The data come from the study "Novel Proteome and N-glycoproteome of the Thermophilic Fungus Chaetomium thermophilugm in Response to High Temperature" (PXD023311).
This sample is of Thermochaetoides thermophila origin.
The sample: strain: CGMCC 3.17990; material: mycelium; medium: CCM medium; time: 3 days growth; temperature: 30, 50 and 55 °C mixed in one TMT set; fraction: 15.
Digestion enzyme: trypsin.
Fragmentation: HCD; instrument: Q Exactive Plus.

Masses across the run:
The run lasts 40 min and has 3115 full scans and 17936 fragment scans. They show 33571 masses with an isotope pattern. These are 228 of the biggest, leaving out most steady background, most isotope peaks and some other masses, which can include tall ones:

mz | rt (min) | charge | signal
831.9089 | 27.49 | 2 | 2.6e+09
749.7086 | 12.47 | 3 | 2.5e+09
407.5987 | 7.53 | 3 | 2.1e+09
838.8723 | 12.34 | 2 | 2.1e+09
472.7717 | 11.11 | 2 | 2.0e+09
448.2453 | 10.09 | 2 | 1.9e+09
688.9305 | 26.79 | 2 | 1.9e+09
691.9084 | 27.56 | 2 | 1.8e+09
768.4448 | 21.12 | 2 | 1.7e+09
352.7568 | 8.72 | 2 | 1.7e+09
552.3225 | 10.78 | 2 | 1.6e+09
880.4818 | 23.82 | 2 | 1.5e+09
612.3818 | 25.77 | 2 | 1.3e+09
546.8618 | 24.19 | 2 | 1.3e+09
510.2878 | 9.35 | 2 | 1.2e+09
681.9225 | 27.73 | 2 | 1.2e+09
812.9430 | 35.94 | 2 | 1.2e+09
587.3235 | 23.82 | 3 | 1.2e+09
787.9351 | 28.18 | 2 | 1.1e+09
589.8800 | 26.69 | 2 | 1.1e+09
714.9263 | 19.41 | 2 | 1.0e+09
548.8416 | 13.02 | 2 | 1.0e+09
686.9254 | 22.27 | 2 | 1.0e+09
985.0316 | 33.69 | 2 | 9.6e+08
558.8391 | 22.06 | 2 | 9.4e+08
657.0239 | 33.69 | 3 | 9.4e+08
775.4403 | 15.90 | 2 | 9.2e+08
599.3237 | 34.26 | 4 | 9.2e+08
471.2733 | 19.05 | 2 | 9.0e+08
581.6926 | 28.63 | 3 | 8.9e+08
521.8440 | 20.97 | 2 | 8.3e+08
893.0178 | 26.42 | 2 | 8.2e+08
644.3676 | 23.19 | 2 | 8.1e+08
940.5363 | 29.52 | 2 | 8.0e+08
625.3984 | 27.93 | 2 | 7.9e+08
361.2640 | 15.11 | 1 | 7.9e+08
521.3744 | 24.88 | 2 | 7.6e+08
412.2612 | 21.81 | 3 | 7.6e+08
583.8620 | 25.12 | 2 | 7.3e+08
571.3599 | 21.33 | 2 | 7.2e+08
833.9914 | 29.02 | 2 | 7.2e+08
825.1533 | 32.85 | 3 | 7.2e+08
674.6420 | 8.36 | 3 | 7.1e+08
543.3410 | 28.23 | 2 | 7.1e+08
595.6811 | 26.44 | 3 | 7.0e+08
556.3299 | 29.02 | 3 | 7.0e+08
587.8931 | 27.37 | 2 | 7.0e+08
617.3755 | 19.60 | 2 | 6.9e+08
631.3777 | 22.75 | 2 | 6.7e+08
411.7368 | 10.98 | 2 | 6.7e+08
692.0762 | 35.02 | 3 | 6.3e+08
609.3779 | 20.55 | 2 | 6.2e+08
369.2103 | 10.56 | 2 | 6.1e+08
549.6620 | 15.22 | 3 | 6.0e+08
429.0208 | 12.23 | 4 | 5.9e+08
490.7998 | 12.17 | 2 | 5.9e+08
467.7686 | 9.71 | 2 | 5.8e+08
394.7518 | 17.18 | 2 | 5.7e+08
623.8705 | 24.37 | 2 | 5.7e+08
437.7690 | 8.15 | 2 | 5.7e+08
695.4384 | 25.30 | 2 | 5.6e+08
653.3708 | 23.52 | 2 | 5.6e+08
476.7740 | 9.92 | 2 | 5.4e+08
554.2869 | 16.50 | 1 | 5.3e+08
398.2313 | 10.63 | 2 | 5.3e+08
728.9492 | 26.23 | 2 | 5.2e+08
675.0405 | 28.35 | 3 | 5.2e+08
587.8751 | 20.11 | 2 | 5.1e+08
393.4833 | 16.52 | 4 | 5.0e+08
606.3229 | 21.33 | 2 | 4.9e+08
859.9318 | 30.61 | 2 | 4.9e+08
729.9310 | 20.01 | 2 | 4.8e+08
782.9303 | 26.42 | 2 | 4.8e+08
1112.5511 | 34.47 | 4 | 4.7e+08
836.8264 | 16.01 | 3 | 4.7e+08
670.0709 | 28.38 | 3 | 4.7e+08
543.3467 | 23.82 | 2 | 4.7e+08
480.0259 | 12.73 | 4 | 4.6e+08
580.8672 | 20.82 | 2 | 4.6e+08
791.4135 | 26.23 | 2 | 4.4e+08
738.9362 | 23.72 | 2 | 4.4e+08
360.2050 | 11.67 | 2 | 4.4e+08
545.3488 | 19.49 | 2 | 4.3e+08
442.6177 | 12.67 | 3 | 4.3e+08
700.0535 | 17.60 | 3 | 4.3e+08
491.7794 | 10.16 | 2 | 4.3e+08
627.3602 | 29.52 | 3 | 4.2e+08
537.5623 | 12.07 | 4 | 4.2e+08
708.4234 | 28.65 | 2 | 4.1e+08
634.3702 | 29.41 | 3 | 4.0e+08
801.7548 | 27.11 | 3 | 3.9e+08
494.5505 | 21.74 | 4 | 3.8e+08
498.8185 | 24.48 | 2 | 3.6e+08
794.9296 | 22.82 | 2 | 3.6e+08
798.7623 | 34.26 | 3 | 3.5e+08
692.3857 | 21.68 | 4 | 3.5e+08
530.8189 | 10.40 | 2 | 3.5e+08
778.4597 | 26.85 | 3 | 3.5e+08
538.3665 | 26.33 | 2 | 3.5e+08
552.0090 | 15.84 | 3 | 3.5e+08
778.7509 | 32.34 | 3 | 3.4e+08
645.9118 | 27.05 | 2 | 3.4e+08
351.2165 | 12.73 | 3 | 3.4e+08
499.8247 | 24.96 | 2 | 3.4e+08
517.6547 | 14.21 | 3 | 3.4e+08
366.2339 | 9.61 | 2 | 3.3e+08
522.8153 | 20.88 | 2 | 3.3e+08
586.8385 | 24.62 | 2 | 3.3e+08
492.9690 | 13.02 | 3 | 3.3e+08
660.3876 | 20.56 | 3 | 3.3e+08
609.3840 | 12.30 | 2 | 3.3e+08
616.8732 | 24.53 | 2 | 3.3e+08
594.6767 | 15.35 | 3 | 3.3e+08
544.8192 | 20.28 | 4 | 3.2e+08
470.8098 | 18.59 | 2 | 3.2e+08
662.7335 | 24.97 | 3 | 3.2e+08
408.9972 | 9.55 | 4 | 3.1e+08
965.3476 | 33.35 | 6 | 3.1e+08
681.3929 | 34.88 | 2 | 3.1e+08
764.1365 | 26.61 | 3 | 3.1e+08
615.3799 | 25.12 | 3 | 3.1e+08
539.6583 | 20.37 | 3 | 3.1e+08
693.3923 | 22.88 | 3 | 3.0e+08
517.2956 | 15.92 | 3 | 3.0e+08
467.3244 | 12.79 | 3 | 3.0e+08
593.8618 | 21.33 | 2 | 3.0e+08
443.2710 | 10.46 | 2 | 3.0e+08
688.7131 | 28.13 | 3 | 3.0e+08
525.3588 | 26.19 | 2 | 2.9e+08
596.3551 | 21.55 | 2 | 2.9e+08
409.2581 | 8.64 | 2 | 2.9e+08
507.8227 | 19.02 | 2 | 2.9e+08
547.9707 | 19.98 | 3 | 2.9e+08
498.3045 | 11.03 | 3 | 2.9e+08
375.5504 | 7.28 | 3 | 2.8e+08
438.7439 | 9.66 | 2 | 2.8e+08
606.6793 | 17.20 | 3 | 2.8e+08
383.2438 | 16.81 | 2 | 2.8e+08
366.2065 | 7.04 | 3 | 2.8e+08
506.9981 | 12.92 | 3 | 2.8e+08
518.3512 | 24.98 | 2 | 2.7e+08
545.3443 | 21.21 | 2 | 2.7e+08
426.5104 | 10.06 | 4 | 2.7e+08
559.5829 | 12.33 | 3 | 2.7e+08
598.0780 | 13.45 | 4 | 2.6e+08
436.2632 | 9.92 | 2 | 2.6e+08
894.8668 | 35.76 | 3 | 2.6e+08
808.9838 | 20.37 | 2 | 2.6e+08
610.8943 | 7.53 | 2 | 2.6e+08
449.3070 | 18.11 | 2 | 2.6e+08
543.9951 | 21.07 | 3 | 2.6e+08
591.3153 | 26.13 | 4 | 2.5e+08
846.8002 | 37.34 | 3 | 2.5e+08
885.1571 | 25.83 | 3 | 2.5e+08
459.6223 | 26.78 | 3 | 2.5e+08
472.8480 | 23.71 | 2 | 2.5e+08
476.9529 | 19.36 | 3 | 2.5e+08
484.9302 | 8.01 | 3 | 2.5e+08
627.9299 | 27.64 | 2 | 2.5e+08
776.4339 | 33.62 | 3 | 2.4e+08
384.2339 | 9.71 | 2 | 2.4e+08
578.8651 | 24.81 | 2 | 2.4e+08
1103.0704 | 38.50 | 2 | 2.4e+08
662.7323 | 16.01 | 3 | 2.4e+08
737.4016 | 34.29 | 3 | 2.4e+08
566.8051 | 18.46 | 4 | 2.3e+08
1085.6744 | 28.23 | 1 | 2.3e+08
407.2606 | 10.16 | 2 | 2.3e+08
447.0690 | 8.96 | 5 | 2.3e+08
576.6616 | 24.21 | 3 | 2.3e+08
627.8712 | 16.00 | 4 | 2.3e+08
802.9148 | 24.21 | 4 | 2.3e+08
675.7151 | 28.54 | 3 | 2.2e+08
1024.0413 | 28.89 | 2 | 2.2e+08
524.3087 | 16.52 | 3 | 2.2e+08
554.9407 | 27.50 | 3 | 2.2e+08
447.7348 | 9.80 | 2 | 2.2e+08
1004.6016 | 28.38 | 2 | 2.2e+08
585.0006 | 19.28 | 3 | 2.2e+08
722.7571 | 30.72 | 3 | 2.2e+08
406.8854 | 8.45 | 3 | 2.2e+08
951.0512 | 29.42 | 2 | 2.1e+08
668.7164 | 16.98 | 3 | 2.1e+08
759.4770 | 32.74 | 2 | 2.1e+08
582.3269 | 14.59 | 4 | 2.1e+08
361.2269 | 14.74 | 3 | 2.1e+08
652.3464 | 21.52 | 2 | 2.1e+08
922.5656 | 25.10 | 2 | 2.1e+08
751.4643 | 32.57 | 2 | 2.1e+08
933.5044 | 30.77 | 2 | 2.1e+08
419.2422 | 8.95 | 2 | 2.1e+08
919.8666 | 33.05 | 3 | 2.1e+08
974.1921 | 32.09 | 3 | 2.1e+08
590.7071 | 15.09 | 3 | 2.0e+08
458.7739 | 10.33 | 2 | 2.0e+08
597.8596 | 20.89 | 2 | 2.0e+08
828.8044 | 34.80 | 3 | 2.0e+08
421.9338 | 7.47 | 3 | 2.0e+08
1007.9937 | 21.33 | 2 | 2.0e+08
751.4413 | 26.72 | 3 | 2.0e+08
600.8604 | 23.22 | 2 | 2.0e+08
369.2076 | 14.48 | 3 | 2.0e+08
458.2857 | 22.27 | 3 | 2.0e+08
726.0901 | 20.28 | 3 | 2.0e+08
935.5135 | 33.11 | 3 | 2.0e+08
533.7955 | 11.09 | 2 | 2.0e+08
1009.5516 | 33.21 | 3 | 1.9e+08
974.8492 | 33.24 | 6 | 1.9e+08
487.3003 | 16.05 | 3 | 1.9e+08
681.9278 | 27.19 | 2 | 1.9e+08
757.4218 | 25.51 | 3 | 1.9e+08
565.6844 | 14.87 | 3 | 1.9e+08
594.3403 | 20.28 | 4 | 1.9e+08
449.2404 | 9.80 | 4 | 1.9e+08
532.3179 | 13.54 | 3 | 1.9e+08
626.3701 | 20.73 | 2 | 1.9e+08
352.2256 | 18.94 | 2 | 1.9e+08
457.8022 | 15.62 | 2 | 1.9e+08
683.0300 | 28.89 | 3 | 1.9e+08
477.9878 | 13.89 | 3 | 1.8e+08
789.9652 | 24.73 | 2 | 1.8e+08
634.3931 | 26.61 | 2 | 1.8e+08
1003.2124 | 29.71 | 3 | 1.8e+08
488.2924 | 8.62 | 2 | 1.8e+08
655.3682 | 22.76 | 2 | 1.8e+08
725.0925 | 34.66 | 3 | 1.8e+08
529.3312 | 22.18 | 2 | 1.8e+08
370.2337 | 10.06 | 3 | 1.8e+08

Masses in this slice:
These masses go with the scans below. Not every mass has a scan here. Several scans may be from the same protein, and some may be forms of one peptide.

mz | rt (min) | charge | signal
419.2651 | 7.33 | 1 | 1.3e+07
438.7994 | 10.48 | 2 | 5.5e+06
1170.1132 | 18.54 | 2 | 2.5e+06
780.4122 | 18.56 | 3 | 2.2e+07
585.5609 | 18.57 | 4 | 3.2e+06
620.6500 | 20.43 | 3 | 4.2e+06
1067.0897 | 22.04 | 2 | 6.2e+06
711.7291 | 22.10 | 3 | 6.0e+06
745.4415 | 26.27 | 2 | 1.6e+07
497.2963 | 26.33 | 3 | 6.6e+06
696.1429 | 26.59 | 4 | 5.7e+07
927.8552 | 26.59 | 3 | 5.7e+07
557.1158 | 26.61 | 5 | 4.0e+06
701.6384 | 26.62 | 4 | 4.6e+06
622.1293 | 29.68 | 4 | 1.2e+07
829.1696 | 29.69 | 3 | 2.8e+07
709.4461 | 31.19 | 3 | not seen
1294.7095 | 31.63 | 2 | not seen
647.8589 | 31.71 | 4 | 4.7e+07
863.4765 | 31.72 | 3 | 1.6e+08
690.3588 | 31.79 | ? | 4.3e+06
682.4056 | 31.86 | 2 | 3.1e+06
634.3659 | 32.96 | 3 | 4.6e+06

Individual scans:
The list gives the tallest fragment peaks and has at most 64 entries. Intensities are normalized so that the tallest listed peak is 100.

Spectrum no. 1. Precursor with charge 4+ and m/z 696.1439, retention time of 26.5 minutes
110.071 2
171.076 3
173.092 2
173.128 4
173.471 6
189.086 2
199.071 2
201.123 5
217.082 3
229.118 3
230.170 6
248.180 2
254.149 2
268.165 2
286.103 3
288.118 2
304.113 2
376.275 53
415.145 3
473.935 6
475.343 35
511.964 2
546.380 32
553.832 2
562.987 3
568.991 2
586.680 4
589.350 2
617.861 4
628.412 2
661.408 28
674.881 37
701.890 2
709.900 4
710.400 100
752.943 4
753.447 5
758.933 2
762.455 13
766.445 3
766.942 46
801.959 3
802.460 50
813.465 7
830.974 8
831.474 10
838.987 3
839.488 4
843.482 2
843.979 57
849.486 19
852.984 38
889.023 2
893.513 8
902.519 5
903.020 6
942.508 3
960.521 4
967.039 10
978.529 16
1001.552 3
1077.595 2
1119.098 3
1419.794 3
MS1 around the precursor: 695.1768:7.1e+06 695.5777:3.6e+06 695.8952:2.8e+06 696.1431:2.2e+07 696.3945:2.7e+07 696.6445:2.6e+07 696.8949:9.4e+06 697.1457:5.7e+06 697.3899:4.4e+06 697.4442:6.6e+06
Leading candidate: (tmt)-TFVRPIYAGNAIATVESTDAVK(tmt) [99%]
Interpreted peaks: b11²⁺ at 710.40 | b14-H2O²⁺ at 843.98 | y1 at 376.28 | b13²⁺ at 802.46 | b12²⁺ at 766.94 | b14²⁺ at 852.98 | b10²⁺ at 674.88 | y2 at 475.34 | y3 at 546.38 | y4 at 661.41 | y6 at 849.49 | y7 at 978.53 | y5 at 762.46 | b16²⁺ at 967.04 | y6-H2O at 831.47 | b15-H2O²⁺ at 893.51 | b15²⁺ iso1 at 903.02 | cleaved tag at 230.17 | internal TV at 201.12 | b15²⁺ at 902.52 | b9²⁺ at 617.86 | y7-H2O at 960.52 | internal TV-CO at 173.13 | internal ST-H2O at 171.08 | internal VE at 229.12 | internal ES at 217.08 | b11 at 1419.79 | b17-H2O²⁺ at 1001.55 | internal STD-H2O at 286.10 | b11-NH3²⁺ at 701.89 | b8²⁺ at 589.35 | y8 at 1077.60 | internal ST at 189.09 | internal AT at 173.09 | b7²⁺ at 553.83 | internal TDA at 288.12 | internal STD at 304.11 | internal ES-H2O at 199.07

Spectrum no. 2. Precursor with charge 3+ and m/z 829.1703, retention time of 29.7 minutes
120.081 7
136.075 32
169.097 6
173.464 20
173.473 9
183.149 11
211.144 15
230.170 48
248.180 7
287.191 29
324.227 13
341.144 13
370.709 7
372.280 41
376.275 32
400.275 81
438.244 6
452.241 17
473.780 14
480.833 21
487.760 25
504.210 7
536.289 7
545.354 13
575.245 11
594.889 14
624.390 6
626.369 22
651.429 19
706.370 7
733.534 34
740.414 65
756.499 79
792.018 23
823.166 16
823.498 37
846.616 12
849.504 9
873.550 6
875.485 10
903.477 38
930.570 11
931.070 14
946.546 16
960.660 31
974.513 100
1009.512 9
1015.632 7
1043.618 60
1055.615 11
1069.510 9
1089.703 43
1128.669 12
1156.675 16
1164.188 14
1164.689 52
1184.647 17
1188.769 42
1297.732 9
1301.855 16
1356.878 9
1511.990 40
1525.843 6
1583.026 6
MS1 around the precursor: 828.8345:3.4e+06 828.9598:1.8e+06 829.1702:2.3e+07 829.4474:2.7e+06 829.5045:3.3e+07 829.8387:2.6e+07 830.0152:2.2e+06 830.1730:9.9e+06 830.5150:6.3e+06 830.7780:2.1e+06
Leading candidate: (tmt)-GLPENYAPLLVENIK(tmt)K(tmt) [99%]
Interpreted peaks: b7 at 974.51 | b2 at 400.28 | y9²⁺ at 756.50 | b5 at 740.41 | y14²⁺ at 1043.62 | cleaved tag at 230.17 | y5 at 1089.70 | y6 at 1188.77 | a2 at 372.28 | y9 at 1511.99 | b6 at 903.48 | prec-NH3³⁺ at 823.50 | y2 at 733.53 | Imm-Y at 136.08 | y1 at 376.28 | y4 at 960.66 | b1 at 287.19 | y10²⁺ at 792.02 | b4 at 626.37 | y4²⁺ at 480.83 | y7²⁺ at 651.43 | b9 at 1184.65 | y7 at 1301.86 | prec-H2O³⁺ at 823.17 | internal LP at 211.14 | y6²⁺ at 594.89 | y12²⁺ iso1 at 931.07 | internal PLL at 324.23 | internal PEN at 341.14 | y5²⁺ at 545.35 | y3 at 846.62 | b15²⁺ at 1055.62 | y12²⁺ at 930.57 | internal PENYA at 575.25 | internal LP-CO at 183.15 | a6 at 875.49 | b10 at 1297.73 | internal PENY at 504.21 | y11²⁺ at 873.55 | internal AP at 169.10 | b12 at 1525.84 | y10 at 1583.03

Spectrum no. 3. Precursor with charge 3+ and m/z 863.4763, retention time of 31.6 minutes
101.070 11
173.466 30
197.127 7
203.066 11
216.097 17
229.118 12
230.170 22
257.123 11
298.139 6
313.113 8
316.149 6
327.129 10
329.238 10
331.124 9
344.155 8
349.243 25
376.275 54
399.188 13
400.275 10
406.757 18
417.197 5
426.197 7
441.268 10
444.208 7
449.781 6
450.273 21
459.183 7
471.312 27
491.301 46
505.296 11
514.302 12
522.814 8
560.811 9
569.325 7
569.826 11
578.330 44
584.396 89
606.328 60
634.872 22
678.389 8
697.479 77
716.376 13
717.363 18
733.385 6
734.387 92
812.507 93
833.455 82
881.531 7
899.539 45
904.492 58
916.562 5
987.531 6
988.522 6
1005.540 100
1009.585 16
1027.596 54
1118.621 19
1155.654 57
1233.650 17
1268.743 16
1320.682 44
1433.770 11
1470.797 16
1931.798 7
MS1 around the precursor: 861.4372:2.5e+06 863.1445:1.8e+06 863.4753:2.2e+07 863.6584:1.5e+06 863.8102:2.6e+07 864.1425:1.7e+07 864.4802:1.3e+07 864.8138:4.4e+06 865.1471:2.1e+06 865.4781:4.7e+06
Leading candidate: (tmt)-VAALLDSQQISDITAVQDDK(tmt) [99%]
Interpreted peaks: y7 at 1005.54 | b6 at 812.51 | y4 at 734.39 | b4 at 584.40 | y5 at 833.46 | b5 at 697.48 | y3 at 606.33 | y6 at 904.49 | b9 at 1155.65 | b8 at 1027.60 | y1 at 376.28 | y2 at 491.30 | b7 at 899.54 | y10 at 1320.68 | b3 at 471.31 | cleaved tag at 230.17 | y8 at 1118.62 | y4-NH3 at 717.36 | internal SQ at 216.10 | y9 at 1233.65 | b12 at 1470.80 | b8-H2O at 1009.59 | b10 at 1268.74 | y4-H2O at 716.38 | internal LD at 229.12 | y11 at 1433.77 | internal DS at 203.07 | internal QQ at 257.12 | Imm-Q at 101.07 | b2 at 400.28 | b1 at 329.24 | internal DSQ at 331.12 | internal SQQ at 344.16 | internal DSQ-H2O at 313.11 | internal LDSQ at 444.21 | internal DSQQ at 459.18 | b7-H2O at 881.53 | y7-NH3 at 988.52 | internal LDS at 316.15 | internal LDS-H2O at 298.14 | y7-H2O at 987.53 | internal SDIT at 417.20

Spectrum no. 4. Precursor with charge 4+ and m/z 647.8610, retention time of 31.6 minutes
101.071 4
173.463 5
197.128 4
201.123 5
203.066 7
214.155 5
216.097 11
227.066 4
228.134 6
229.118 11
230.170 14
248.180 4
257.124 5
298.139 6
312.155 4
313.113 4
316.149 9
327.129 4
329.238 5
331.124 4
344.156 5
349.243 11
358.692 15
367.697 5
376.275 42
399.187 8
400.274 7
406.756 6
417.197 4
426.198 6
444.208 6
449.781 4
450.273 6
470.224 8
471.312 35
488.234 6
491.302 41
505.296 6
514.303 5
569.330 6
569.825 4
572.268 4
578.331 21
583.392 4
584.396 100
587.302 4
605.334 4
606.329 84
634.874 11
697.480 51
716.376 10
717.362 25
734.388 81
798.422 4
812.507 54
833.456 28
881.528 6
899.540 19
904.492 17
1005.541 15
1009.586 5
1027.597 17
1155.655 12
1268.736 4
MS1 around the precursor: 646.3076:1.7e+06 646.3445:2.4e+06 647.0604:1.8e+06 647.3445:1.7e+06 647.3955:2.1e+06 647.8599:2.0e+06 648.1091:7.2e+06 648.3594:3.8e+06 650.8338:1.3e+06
Same neutral mass as scan 3, in a different charge state and at about the same time. The peaks in common include scan 3's b10, y1, y2, y3, y4, y5, y6 and y7.
Leading candidate: (tmt)-VAALLDSQQISDITAVQDDK(tmt) [99%]
Interpreted peaks: b4 at 584.40 | y3 at 606.33 | y4 at 734.39 | b6 at 812.51 | b5 at 697.48 | y1 at 376.28 | y2 at 491.30 | b3 at 471.31 | y5 at 833.46 | y4-NH3 at 717.36 | b7 at 899.54 | y6 at 904.49 | b8 at 1027.60 | y4-H2O²⁺ at 358.69 | y7 at 1005.54 | cleaved tag at 230.17 | b9 at 1155.66 | internal LD at 229.12 | internal SQ at 216.10 | y4-H2O at 716.38 | internal LDS at 316.15 | b2 at 400.27 | internal DS at 203.07 | internal LDSQ at 444.21 | internal VQ at 228.13 | internal LDS-H2O at 298.14 | b7-H2O at 881.53 | y4²⁺ at 367.70 | b1 at 329.24 | b8-H2O at 1009.59 | internal IS at 201.12 | internal SQQ at 344.16 | internal QQ at 257.12 | internal SDIT at 417.20 | internal DSQ at 331.12 | Imm-Q at 101.07 | b10 at 1268.74 | internal DSQ-H2O at 313.11

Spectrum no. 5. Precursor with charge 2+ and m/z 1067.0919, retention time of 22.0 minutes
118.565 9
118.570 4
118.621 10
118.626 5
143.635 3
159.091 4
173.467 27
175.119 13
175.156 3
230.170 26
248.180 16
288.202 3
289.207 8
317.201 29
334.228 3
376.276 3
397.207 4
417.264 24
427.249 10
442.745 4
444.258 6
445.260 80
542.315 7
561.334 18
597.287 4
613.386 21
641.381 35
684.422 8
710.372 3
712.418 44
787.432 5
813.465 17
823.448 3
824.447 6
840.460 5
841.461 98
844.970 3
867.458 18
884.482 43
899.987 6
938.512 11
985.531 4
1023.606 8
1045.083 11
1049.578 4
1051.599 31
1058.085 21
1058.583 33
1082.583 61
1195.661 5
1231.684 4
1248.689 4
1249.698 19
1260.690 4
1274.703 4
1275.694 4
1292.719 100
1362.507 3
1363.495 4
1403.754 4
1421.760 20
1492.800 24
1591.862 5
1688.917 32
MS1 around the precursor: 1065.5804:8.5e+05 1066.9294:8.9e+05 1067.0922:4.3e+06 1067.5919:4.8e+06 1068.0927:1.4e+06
Leading candidate: (tmt)-SQPVAEPLPTPPESSVLR [99%]
Interpreted peaks: y12 at 1292.72 | b6 at 841.46 | b2 at 445.26 | y10 at 1082.58 | b5 at 712.42 | y8 at 884.48 | b4 at 641.38 | prec-NH3²⁺ at 1058.58 | y16 at 1688.92 | b8 at 1051.60 | b1 at 317.20 | cleaved tag at 230.17 | y14 at 1492.80 | a2 at 417.26 | prec-H2O²⁺ at 1058.09 | a4 at 613.39 | y13 at 1421.76 | b10 at 1249.70 | y5 at 561.33 | y8-NH3 at 867.46 | a6 at 813.47 | y1 at 175.12 | b7 at 938.51 | b2-H2O at 427.25 | a5 at 684.42 | a1 at 289.21 | a8 at 1023.61 | b3 at 542.32 | y17-H2O²⁺ at 899.99 | y7 at 787.43 | y15 at 1591.86 | y11 at 1195.66 | y9 at 985.53 | internal PVAE at 397.21 | y12-NH3 at 1275.69 | y13-H2O at 1403.75 | internal PPESSV at 597.29 | y12-H2O at 1274.70 | b10-H2O at 1231.68 | b6-H2O at 823.45 | y16²⁺ at 844.97 | y2 at 288.20

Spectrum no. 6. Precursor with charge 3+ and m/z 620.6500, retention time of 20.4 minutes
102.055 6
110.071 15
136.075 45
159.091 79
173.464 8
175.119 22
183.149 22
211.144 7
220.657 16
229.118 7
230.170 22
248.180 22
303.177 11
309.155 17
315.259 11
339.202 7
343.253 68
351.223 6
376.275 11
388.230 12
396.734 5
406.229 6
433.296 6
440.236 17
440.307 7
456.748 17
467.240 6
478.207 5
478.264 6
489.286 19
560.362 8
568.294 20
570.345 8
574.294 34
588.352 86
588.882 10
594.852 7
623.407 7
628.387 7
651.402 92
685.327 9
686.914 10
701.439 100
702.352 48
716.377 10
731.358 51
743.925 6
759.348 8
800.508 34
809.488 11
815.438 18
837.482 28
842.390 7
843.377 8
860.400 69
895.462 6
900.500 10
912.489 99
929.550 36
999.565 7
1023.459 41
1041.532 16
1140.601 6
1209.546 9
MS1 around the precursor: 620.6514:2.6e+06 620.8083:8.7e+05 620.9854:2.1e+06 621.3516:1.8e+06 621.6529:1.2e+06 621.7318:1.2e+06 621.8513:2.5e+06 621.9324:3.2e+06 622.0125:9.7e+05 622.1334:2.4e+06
Leading candidate: (tmt)-IPPNWYEYQHQR [99%]
Interpreted peaks: b4 at 651.40 | Imm-W at 159.09 | y6 at 860.40 | b1 at 343.25 | y5 at 731.36 | Imm-Y at 136.08 | y7 at 1023.46 | b5 at 837.48 | cleaved tag at 230.17 | y1 at 175.12 | y4 at 568.29 | internal PPN at 309.16 | y3 at 440.24 | Imm-H at 110.07 | a5 at 809.49 | a1 at 315.26 | y2 at 303.18 | y8 at 1209.55 | y6-NH3 at 843.38 | y11²⁺ at 759.35 | y6-H2O at 842.39 | b2 at 440.31 | a4 at 623.41 | Imm-E at 102.06

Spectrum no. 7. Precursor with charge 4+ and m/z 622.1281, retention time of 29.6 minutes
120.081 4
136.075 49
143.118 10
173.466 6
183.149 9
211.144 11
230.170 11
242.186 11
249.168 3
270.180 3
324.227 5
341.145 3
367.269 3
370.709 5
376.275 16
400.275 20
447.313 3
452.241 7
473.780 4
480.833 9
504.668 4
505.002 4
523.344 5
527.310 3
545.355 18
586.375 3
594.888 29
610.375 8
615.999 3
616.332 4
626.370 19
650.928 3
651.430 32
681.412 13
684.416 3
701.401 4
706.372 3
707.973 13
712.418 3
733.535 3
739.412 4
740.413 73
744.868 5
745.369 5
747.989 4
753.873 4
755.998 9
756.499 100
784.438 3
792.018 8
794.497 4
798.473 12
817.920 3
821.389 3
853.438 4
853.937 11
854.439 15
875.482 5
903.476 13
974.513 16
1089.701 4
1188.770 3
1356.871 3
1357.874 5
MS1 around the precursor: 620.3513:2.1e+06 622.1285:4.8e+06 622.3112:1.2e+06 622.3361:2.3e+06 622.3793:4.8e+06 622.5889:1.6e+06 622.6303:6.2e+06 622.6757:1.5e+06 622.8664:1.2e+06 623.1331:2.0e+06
Same neutral mass as scan 2, in a different charge state and at about the same time. The peaks in common include that scan's y4²⁺, y5, y5²⁺, y6, y6²⁺, y7²⁺, y9²⁺ and y10²⁺.
Leading candidate: (tmt)-GLPENYAPLLVENIK(tmt)K(tmt) [99%]
Interpreted peaks: y9²⁺ at 756.50 | b5 at 740.41 | Imm-Y at 136.08 | y7²⁺ at 651.43 | y6²⁺ at 594.89 | b2 at 400.28 | b4 at 626.37 | y5²⁺ at 545.36 | b7 at 974.51 | y1 at 376.28 | y8²⁺ at 707.97 | b6 at 903.48 | internal LP at 211.14 | cleaved tag at 230.17 | internal LP-CO at 183.15 | y4²⁺ at 480.83 | y10²⁺ at 792.02 | internal PLL at 324.23 | a6 at 875.48 | y9³⁺ iso1 at 505.00 | y9-NH3²⁺ at 747.99 | y9³⁺ at 504.67 | y5 at 1089.70 | a5 at 712.42 | internal PEN at 341.15 | y6-NH3²⁺ at 586.38 | y2 at 733.54 | y6 at 1188.77 | y2²⁺ at 367.27

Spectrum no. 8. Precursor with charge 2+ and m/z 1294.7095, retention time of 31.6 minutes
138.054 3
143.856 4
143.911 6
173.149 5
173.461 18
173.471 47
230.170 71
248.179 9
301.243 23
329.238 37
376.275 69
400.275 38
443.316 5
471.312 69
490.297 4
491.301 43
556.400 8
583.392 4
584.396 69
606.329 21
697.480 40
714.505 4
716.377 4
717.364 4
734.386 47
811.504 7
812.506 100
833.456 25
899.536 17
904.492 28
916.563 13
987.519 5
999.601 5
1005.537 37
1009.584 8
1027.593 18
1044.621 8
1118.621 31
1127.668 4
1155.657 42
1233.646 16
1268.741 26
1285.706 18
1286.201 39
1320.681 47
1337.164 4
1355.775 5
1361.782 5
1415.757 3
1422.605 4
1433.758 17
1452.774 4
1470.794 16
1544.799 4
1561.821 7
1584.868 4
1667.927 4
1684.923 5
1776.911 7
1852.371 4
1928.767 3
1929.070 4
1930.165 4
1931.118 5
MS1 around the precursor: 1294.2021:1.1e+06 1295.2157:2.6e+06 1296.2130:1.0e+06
Same neutral mass as scan 3, at another charge and at about the same time. Recurring here: that scan's y4, y5, y6, y7, y8, y9, y10 and y11.
Leading candidate: (tmt)-VAALLDSQQISDITAVQDDK(tmt) [99%]
Interpreted peaks: b6 at 812.51 | cleaved tag at 230.17 | b4 at 584.40 | b3 at 471.31 | y1 at 376.28 | y10 at 1320.68 | y4 at 734.39 | y2 at 491.30 | b9 at 1155.66 | b5 at 697.48 | prec-NH3²⁺ at 1286.20 | b2 at 400.28 | b1 at 329.24 | y7 at 1005.54 | y8 at 1118.62 | y6 at 904.49 | b10 at 1268.74 | y5 at 833.46 | a1 at 301.24 | y3 at 606.33 | b8 at 1027.59 | prec-H2O²⁺ at 1285.71 | b7 at 899.54 | y11 at 1433.76 | b12 at 1470.79 | y9 at 1233.65 | b8-H2O at 1009.58 | a4 at 556.40 | y12 at 1561.82 | y14 at 1776.91 | a3 at 443.32 | b11 at 1355.78 | a8 at 999.60 | b14 at 1684.92 | y7-H2O at 987.52 | y12-NH3 at 1544.80 | y4-NH3 at 717.36 | b12-H2O at 1452.77 | y4-H2O at 716.38 | y11-H2O at 1415.76

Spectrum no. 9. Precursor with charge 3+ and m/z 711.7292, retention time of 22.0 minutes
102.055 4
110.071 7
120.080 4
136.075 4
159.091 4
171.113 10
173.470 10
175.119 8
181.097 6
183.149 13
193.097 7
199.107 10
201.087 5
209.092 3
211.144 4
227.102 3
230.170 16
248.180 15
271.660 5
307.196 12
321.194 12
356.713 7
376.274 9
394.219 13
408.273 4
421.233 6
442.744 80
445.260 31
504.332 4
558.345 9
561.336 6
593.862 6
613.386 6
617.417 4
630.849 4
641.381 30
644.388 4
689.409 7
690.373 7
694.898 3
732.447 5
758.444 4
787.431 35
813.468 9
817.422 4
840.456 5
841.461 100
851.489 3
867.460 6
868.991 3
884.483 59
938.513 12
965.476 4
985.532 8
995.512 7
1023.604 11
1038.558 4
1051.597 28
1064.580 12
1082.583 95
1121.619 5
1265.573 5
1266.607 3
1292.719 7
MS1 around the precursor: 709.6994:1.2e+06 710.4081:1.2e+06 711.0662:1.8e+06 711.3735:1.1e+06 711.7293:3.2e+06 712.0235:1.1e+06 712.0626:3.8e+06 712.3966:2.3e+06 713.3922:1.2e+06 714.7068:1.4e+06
The same neutral mass as scan 5, at another charge and at about the same time. Shared peaks include scan 5's b8, y1, y5, y7, y8, y9, y10 and y12.
Leading candidate: (tmt)-SQPVAEPLPTPPESSVLR [99%]
Interpreted peaks: b6 at 841.46 | y10 at 1082.58 | y8²⁺ at 442.74 | y8 at 884.48 | y7 at 787.43 | b2 at 445.26 | b4 at 641.38 | b8 at 1051.60 | cleaved tag at 230.17 | internal PL-CO at 183.15 | y7²⁺ at 394.22 | y10-H2O at 1064.58 | b7 at 938.51 | a8 at 1023.60 | internal PT at 199.11 | internal VA at 171.11 | a6 at 813.47 | y1 at 175.12 | y9 at 985.53 | y12 at 1292.72 | y6 at 690.37 | a4 at 613.39 | y8-NH3 at 867.46 | internal PT-H2O at 181.10 | y5 at 561.34 | internal AE at 201.09 | Imm-E at 102.06 | internal PL at 211.14 | internal EP at 227.10 | internal EP-H2O at 209.09

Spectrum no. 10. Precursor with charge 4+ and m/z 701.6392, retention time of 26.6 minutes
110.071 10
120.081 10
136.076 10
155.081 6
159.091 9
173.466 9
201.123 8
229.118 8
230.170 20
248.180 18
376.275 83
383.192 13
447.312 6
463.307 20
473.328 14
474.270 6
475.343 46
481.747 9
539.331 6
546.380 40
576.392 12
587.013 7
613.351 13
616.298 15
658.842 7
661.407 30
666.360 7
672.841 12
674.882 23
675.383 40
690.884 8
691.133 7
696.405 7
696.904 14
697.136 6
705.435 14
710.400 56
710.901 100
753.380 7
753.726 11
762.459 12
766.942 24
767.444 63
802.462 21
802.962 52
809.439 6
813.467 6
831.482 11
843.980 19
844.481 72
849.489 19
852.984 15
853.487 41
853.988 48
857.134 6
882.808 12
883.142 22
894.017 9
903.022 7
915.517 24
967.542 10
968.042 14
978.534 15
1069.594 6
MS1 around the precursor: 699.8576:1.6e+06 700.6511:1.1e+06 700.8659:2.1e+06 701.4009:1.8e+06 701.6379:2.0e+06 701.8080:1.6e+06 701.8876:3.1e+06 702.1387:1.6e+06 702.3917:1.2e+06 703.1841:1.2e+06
Relative to scan 1, this peptide measures about 21.98 Da heavier. The peaks in common include scan 1's b13²⁺, b14²⁺, y1, y2, y3, y4, y5 and y6.
Leading candidate: (tmt)-TFVRPIYAGNAIATVESTDAVK(tmt), carrying a sodium ion in place of a proton (+21.982 Da) at an undetermined site [90%]
Interpreted peaks: y1 at 376.28 | b11²⁺ at 710.40 | y2 at 475.34 | y3 at 546.38 | y4 at 661.41 | b12²⁺ at 766.94 | b10²⁺ at 674.88 | b13²⁺ at 802.46 | cleaved tag at 230.17 | b14-H2O²⁺ at 843.98 | y6 at 849.49 | b14²⁺ at 852.98 | y5 at 762.46 | y6-H2O at 831.48 | Imm-Y at 136.08 | Imm-F at 120.08 | internal TV at 201.12 | prec-H2O⁴⁺ at 697.14

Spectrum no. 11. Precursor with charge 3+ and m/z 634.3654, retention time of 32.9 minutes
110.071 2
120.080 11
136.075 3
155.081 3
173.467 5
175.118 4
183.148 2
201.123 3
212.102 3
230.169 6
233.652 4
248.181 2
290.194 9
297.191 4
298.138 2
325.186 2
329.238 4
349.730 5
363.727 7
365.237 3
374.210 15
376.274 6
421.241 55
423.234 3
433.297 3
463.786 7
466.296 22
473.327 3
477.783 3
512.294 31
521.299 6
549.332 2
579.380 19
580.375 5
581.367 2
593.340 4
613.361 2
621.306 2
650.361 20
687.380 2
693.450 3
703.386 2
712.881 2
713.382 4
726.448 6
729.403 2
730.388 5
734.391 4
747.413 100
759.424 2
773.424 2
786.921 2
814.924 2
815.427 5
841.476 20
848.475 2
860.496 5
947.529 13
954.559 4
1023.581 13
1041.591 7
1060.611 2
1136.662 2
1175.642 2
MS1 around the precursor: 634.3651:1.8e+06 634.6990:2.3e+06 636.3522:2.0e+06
Leading candidate: (tmt)-VHLFDISIPGGITFR [99%]
Interpreted peaks: y7 at 747.41 | b5²⁺ at 421.24 | b7-H2O²⁺ at 512.29 | b2 at 466.30 | b5 at 841.48 | y6 at 650.36 | b3 at 579.38 | y7²⁺ at 374.21 | y9 at 947.53 | b7-H2O at 1023.58 | Imm-F at 120.08 | b3²⁺ at 290.19 | b4²⁺ at 363.73 | b7 at 1041.59 | b4 at 726.45 | b7²⁺ at 521.30 | cleaved tag at 230.17 | y7-NH3 at 730.39 | y8 at 860.50 | y1 at 175.12 | y5 at 593.34 | b1 at 329.24 | b6 at 954.56 | b2²⁺ at 233.65 | internal PGG at 212.10 | internal PG at 155.08 | internal IS at 201.12 | b6²⁺ at 477.78 | y3 at 423.23 | y14²⁺ at 786.92 | internal IPGG at 325.19 | y10 at 1060.61 | y7-H2O at 729.40 | b8-H2O at 1136.66 | y11 at 1175.64 | Imm-H at 110.07

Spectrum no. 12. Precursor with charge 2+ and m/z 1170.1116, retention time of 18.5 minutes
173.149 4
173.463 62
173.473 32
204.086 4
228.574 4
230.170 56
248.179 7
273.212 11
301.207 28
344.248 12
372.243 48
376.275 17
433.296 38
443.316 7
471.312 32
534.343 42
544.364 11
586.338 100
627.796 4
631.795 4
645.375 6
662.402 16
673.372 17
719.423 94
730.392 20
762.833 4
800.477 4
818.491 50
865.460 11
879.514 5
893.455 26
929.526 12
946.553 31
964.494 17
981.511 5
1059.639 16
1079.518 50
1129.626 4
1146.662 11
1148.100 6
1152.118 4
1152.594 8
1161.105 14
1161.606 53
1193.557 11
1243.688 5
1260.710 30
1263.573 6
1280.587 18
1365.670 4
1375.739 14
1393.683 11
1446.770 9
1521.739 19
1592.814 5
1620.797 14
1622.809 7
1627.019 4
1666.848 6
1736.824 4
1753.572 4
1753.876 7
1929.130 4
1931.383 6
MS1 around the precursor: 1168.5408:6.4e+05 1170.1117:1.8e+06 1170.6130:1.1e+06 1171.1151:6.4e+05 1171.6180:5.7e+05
Leading candidate: (tmt)-AAVDSGYADNSLQVGQTGK(tmt) [99%]
Interpreted peaks: b4 at 586.34 | y5 at 719.42 | cleaved tag at 230.17 | prec-NH3²⁺ at 1161.61 | y6 at 818.49 | b9 at 1079.52 | b2 at 372.24 | y3 at 534.34 | y2 at 433.30 | b3 at 471.31 | y7 at 946.55 | y10 at 1260.71 | b1 at 301.21 | b7 at 893.46 | b6 at 730.39 | b13 at 1521.74 | b11 at 1280.59 | y1 at 376.28 | b5 at 673.37 | b8 at 964.49 | y8 at 1059.64 | y4 at 662.40 | b14 at 1620.80 | prec-H2O²⁺ at 1161.11 | y11 at 1375.74 | y7-NH3 at 929.53 | a2 at 344.25 | y9 at 1146.66 | b10 at 1193.56 | a7 at 865.46 | b12 at 1393.68 | a1 at 273.21 | y12 at 1446.77 | y15 at 1753.88 | a3 at 443.32 | y14 at 1666.85 | y4-NH3 at 645.38 | b11-NH3 at 1263.57 | y10-NH3 at 1243.69 | y13-NH3 at 1592.81 | y6-H2O at 800.48 | y9-NH3 at 1129.63

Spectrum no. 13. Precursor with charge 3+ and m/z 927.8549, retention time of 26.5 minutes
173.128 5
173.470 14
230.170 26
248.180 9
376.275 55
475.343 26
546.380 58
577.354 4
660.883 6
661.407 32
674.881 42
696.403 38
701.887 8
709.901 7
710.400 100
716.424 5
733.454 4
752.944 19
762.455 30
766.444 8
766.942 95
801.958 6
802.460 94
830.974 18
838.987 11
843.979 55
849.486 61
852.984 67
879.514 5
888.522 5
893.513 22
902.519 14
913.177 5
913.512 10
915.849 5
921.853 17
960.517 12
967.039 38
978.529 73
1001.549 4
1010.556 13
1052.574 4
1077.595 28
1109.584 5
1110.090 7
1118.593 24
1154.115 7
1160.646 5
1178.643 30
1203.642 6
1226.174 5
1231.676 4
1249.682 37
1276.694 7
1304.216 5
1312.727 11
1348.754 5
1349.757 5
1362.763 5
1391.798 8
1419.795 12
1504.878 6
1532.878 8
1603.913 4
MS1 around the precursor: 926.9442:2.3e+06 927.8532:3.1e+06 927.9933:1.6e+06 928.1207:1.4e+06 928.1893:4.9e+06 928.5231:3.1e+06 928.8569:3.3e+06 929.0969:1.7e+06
The same neutral mass as scan 1, in a different charge state and at about the same time. Shared peaks include scan 1's y1, y2, y3, y4, y5, y6, y7 and y8.
Leading candidate: (tmt)-TFVRPIYAGNAIATVESTDAVK(tmt) [99%]
Interpreted peaks: b11²⁺ at 710.40 | b12²⁺ at 766.94 | b13²⁺ at 802.46 | y7 at 978.53 | b14²⁺ at 852.98 | y6 at 849.49 | y3 at 546.38 | b14-H2O²⁺ at 843.98 | y1 at 376.28 | b10²⁺ at 674.88 | b16²⁺ at 967.04 | y10 at 1249.68 | y4 at 661.41 | y9 at 1178.64 | y5 at 762.46 | y8 at 1077.60 | y2 at 475.34 | cleaved tag at 230.17 | b19²⁺ at 1118.59 | b15-H2O²⁺ at 893.51 | prec-H2O³⁺ at 921.85 | b15²⁺ at 902.52 | b17²⁺ at 1010.56 | y7-H2O at 960.52 | b11 at 1419.80 | b12 at 1532.88 | a11 at 1391.80 | b11-NH3²⁺ at 701.89 | b20²⁺ at 1154.12 | b19-H2O²⁺ iso1 at 1110.09 | b21²⁺ at 1203.64 | a12 at 1504.88 | y11 at 1362.76 | b10 iso1 at 1349.76 | y21²⁺ at 1226.17 | b4-NH3 at 716.42 | b19-H2O²⁺ at 1109.58 | b10 at 1348.75 | b18-NH3²⁺ at 1052.57 | b17-H2O²⁺ at 1001.55 | b13 at 1603.91 | y10-H2O at 1231.68 | b4 at 733.45 | b3 at 577.35

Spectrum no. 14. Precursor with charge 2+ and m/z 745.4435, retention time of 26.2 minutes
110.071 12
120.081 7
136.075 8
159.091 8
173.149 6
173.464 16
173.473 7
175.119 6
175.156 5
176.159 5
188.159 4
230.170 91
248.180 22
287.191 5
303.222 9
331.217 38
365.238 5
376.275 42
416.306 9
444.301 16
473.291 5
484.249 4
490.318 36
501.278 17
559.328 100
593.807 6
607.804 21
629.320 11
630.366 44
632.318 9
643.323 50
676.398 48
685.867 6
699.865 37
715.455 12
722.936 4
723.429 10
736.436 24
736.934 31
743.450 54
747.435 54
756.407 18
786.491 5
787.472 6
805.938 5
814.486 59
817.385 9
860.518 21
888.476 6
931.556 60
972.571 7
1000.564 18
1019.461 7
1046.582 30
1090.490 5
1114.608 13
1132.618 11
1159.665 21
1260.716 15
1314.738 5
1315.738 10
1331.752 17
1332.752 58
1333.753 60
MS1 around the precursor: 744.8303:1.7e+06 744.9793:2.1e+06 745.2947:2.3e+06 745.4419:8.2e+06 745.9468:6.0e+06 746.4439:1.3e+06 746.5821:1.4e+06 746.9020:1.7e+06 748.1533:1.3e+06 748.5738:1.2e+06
Leading candidate: (tmt)-TIDALAWNK(tmt) [99%]
Interpreted peaks: b3 at 559.33 | cleaved tag at 230.17 | y6 at 931.56 | b6 at 814.49 | y4 at 747.44 | b5 at 743.45 | y3 at 676.40 | b4 at 630.37 | y1 at 376.28 | b1 at 331.22 | y2 at 490.32 | prec-NH3²⁺ at 736.93 | y7 at 1046.58 | prec-H2O²⁺ at 736.44 | y8 at 1159.67 | y5 at 860.52 | b7 at 1000.56 | b2 at 444.30 | b8 at 1114.61 | a5 at 715.46 | a1 at 303.22 | a2 at 416.31 | Imm-W at 159.09 | a7 at 972.57 | a6 at 786.49 | y2-NH3 at 473.29

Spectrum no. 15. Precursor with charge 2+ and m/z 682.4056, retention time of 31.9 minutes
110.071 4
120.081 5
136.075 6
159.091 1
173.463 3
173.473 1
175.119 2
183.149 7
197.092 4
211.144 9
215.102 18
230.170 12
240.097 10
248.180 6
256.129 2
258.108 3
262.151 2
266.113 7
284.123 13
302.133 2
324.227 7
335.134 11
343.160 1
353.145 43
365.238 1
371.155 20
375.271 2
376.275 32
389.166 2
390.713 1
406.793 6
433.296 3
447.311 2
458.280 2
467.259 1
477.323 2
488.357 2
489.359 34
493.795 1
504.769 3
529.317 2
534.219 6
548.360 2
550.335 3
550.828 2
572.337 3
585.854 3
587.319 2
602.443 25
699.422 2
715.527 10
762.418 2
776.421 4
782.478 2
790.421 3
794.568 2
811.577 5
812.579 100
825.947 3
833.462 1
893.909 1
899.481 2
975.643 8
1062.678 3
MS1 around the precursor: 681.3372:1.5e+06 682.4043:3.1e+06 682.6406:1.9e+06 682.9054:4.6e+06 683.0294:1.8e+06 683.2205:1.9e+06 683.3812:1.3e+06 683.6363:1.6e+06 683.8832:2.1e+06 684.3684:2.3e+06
Leading candidate: (ac)-ATSSYPLLLK(tmt) [99%]
Interpreted peaks: y5 at 812.58 | y2 at 489.36 | y1 at 376.28 | y3 at 602.44 | b4-H2O at 371.16 | b2 at 215.10 | b3-H2O at 284.12 | cleaved tag at 230.17 | y4 at 715.53 | internal PL at 211.14 | y6 at 975.64 | internal PL-CO at 183.15 | internal PLL at 324.23 | Imm-Y at 136.08 | y5²⁺ at 406.79 | b5-H2O at 534.22 | b2-H2O at 197.09 | y7 at 1062.68 | b3 at 302.13 | b4 at 389.17

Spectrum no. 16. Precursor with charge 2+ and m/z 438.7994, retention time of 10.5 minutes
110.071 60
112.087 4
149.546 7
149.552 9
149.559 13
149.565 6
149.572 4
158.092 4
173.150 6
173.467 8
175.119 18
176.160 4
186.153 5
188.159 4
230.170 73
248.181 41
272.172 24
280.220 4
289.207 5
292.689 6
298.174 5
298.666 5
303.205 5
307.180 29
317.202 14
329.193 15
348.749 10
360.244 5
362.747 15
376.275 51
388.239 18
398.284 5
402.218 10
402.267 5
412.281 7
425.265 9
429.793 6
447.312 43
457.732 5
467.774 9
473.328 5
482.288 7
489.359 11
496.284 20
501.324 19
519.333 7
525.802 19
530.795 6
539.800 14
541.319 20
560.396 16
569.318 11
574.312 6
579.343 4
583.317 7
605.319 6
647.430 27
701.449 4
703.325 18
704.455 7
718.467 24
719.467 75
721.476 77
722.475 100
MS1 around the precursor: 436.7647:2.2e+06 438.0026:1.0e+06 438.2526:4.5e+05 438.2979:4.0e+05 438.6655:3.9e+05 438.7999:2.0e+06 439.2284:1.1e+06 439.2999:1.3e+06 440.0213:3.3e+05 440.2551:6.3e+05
Leading candidate: unassigned

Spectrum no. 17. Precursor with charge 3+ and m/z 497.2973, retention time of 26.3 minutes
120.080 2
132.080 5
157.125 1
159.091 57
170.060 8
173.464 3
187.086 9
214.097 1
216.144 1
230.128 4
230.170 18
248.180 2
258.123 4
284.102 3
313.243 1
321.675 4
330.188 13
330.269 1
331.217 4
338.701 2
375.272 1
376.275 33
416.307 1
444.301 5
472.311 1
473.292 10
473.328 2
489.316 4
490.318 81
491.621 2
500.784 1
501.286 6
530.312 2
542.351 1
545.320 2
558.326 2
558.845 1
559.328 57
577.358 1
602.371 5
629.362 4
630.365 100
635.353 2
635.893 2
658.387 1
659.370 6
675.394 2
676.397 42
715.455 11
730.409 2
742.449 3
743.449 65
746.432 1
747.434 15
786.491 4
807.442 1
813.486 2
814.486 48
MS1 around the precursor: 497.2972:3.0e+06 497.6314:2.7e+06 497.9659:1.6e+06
The same neutral mass as scan 14, in a different charge state and at about the same time. Shared peaks include scan 14's b3, b4, b5, b6, y1, y2, y3 and y4.
Leading candidate: (tmt)-TIDALAWNK(tmt) [99%]
Interpreted peaks: b4 at 630.37 | y2 at 490.32 | b5 at 743.45 | Imm-W at 159.09 | b3 at 559.33 | b6 at 814.49 | y3 at 676.40 | y1 at 376.28 | cleaved tag at 230.17 | y4 at 747.43 | y3-NH3²⁺ at 330.19 | a5 at 715.46 | y2-NH3 at 473.29 | y3-NH3 at 659.37 | b2 at 444.30 | a4 at 602.37 | internal AW at 258.12 | b1 at 331.22 | internal AW-CO at 230.13 | a6 at 786.49 | y3²⁺ at 338.70 | prec-NH3³⁺ at 491.62 | y4-NH3 at 730.41 | y2-H2O at 472.31 | y3-H2O at 658.39 | a2 at 416.31

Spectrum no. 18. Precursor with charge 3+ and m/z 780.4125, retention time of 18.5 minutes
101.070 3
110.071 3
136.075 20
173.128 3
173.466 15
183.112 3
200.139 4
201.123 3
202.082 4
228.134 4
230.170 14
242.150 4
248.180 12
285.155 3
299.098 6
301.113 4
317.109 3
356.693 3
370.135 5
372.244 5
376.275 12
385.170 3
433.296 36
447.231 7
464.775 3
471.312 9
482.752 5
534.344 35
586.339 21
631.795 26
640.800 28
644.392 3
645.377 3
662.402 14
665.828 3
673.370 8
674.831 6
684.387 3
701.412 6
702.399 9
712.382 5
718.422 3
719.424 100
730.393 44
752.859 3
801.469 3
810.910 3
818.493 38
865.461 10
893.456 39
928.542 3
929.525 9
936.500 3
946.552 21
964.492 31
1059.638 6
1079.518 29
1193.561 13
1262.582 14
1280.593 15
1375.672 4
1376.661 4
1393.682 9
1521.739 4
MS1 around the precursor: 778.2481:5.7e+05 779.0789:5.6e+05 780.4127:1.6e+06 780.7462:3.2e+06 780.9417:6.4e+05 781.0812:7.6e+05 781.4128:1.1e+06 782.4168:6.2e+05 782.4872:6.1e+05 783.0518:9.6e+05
Same neutral mass as scan 12, in a different charge state and at about the same time. The peaks in common include that scan's y1, y2, y3, y4, y5, y6, y7 and y8.
Leading candidate: (tmt)-AAVDSGYADNSLQVGQTGK(tmt) [99%]
Interpreted peaks: y5 at 719.42 | b6 at 730.39 | b7 at 893.46 | y6 at 818.49 | y2 at 433.30 | y3 at 534.34 | b8 at 964.49 | b9 at 1079.52 | b4 at 586.34 | y7 at 946.55 | Imm-Y at 136.08 | b11 at 1280.59 | b11-H2O at 1262.58 | y4 at 662.40 | cleaved tag at 230.17 | b10 at 1193.56 | y1 at 376.28 | a7 at 865.46 | y7-NH3 at 929.53 | b12 at 1393.68 | y5-NH3 at 702.40 | b3 at 471.31 | b5 at 673.37 | internal DNS-H2O at 299.10 | y8 at 1059.64 | y5-H2O at 701.41 | b6-H2O at 712.38 | b2 at 372.24 | internal LQ at 242.15 | internal NS at 202.08 | b12-NH3 at 1376.66 | b12-H2O at 1375.67 | b13 at 1521.74 | internal ADN at 301.11 | internal QV-CO at 200.14 | internal QV at 228.13 | y7-H2O at 928.54 | internal DNS at 317.11 | Imm-Q at 101.07 | internal SL at 201.12 | internal SL-CO at 173.13 | y4-NH3 at 645.38 | internal QVG at 285.16 | y6-NH3 at 801.47 | internal SL-H2O at 183.11 | a8 at 936.50 | y4-H2O at 644.39 | y7-H2O²⁺ at 464.78

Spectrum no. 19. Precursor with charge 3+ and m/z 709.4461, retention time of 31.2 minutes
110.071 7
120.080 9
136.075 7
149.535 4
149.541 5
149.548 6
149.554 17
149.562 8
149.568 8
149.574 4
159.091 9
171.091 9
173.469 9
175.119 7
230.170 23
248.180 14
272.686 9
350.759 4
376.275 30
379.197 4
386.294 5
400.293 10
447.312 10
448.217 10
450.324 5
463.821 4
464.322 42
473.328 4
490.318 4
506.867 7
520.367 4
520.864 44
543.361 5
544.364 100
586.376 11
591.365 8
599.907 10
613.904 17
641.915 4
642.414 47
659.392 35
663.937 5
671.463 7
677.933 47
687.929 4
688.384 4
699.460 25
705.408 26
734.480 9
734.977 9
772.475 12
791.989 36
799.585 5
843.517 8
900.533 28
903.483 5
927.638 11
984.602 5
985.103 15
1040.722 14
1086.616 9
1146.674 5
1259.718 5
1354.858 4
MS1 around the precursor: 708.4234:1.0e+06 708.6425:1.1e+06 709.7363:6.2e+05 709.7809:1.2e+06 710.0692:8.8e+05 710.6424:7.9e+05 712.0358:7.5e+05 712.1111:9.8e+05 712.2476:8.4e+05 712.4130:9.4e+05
Leading candidate: (tmt)-K(tmt)LVQLWGAIDPAK(tmt) [99%]
Interpreted peaks: y3 at 544.36 | b7²⁺ at 642.41 | b8²⁺ at 677.93 | b5²⁺ at 520.86 | b4²⁺ at 464.32 | b10²⁺ at 791.99 | y4 at 659.39 | y1 at 376.28 | y7 at 900.53 | y11-NH3²⁺ at 705.41 | cleaved tag at 230.17 | b6²⁺ at 613.90 | b5 at 1040.72 | y5 at 772.48 | b4 at 927.64 | b3²⁺ at 400.29 | y2 at 447.31 | y3²⁺ at 272.69 | b9²⁺ iso1 at 734.98 | Imm-W at 159.09 | y8 at 1086.62 | b9²⁺ at 734.48 | y6 at 843.52 | b3 at 799.59 | b2²⁺ at 350.76 | b8 at 1354.86

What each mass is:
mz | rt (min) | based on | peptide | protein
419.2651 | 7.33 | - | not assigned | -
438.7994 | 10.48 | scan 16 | not assigned | -
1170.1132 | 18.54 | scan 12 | (tmt)-AAVDSGYADNSLQVGQTGK(tmt) | Probable electron transfer flavoprotein subunit alpha (G0S648)
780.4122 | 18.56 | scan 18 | (tmt)-AAVDSGYADNSLQVGQTGK(tmt) | Probable electron transfer flavoprotein subunit alpha (G0S648)
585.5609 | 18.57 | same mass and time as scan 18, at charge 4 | (tmt)-AAVDSGYADNSLQVGQTGK(tmt) | Probable electron transfer flavoprotein subunit alpha (G0S648)
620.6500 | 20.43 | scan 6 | (tmt)-IPPNWYEYQHQR | Putative 40S ribosomal protein (G0S2Y0)
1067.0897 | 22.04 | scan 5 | (tmt)-SQPVAEPLPTPPESSVLR | Putative 40S ribosomal protein (G0S2Y0)
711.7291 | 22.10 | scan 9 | (tmt)-SQPVAEPLPTPPESSVLR | Putative 40S ribosomal protein (G0S2Y0)
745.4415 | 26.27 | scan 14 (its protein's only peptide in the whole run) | (tmt)-TIDALAWNK(tmt) | Beta-hexosaminidase (G0SCL8) (rests on one peptide)
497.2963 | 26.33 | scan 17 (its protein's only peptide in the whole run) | (tmt)-TIDALAWNK(tmt) | Beta-hexosaminidase (G0SCL8) (rests on one peptide)
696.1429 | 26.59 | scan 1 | (tmt)-TFVRPIYAGNAIATVESTDAVK(tmt) | Probable electron transfer flavoprotein subunit alpha (G0S648)
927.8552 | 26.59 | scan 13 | (tmt)-TFVRPIYAGNAIATVESTDAVK(tmt) | Probable electron transfer flavoprotein subunit alpha (G0S648)
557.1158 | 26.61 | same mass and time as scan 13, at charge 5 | (tmt)-TFVRPIYAGNAIATVESTDAVK(tmt) | Probable electron transfer flavoprotein subunit alpha (G0S648)
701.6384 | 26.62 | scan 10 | (tmt)-TFVRPIYAGNAIATVESTDAVK(tmt) and a sodium ion in place of a proton (+21.982 Da), position not fixed by the fragments | Probable electron transfer flavoprotein subunit alpha (G0S648)
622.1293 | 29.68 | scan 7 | (tmt)-GLPENYAPLLVENIK(tmt)K(tmt) | Probable electron transfer flavoprotein subunit alpha (G0S648)
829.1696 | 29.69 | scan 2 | (tmt)-GLPENYAPLLVENIK(tmt)K(tmt) | Probable electron transfer flavoprotein subunit alpha (G0S648)
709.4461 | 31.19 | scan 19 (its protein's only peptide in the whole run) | (tmt)-K(tmt)LVQLWGAIDPAK(tmt) | Uncharacterized protein (G0SEX8) (rests on one peptide)
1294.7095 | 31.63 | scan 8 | (tmt)-VAALLDSQQISDITAVQDDK(tmt) | Probable electron transfer flavoprotein subunit alpha (G0S648)
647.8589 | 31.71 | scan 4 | (tmt)-VAALLDSQQISDITAVQDDK(tmt) | Probable electron transfer flavoprotein subunit alpha (G0S648)
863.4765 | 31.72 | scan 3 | (tmt)-VAALLDSQQISDITAVQDDK(tmt) | Probable electron transfer flavoprotein subunit alpha (G0S648)
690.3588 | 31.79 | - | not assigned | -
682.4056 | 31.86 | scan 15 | (ac)-ATSSYPLLLK(tmt) | Hydrolase-like protein (G0SE61)
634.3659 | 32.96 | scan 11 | (tmt)-VHLFDISIPGGITFR | Hydrolase-like protein (G0SE61)

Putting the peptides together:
- Scans 1, 2, 3, 4, 7, 8, 10, 12, 13 and 18: 4 peptides of Probable electron transfer flavoprotein subunit alpha (CTHT_0034170, G0S648, Chaetomium thermophilum). These scans cover residues 104-119, 140-181 and 268-286 of its 353 residues.
- Scans 5, 6 and 9: 2 peptides of Putative 40S ribosomal protein (CTHT_0018890, G0S2Y0, Chaetomium thermophilum). These scans cover residues 566-583 and 791-802 of its 1118 residues.
- Scans 11 and 15: 2 peptides of Hydrolase-like protein (CTHT_0062560, G0SE61, Chaetomium thermophilum). These scans cover residues 2-11 and 136-150 of its 305 residues.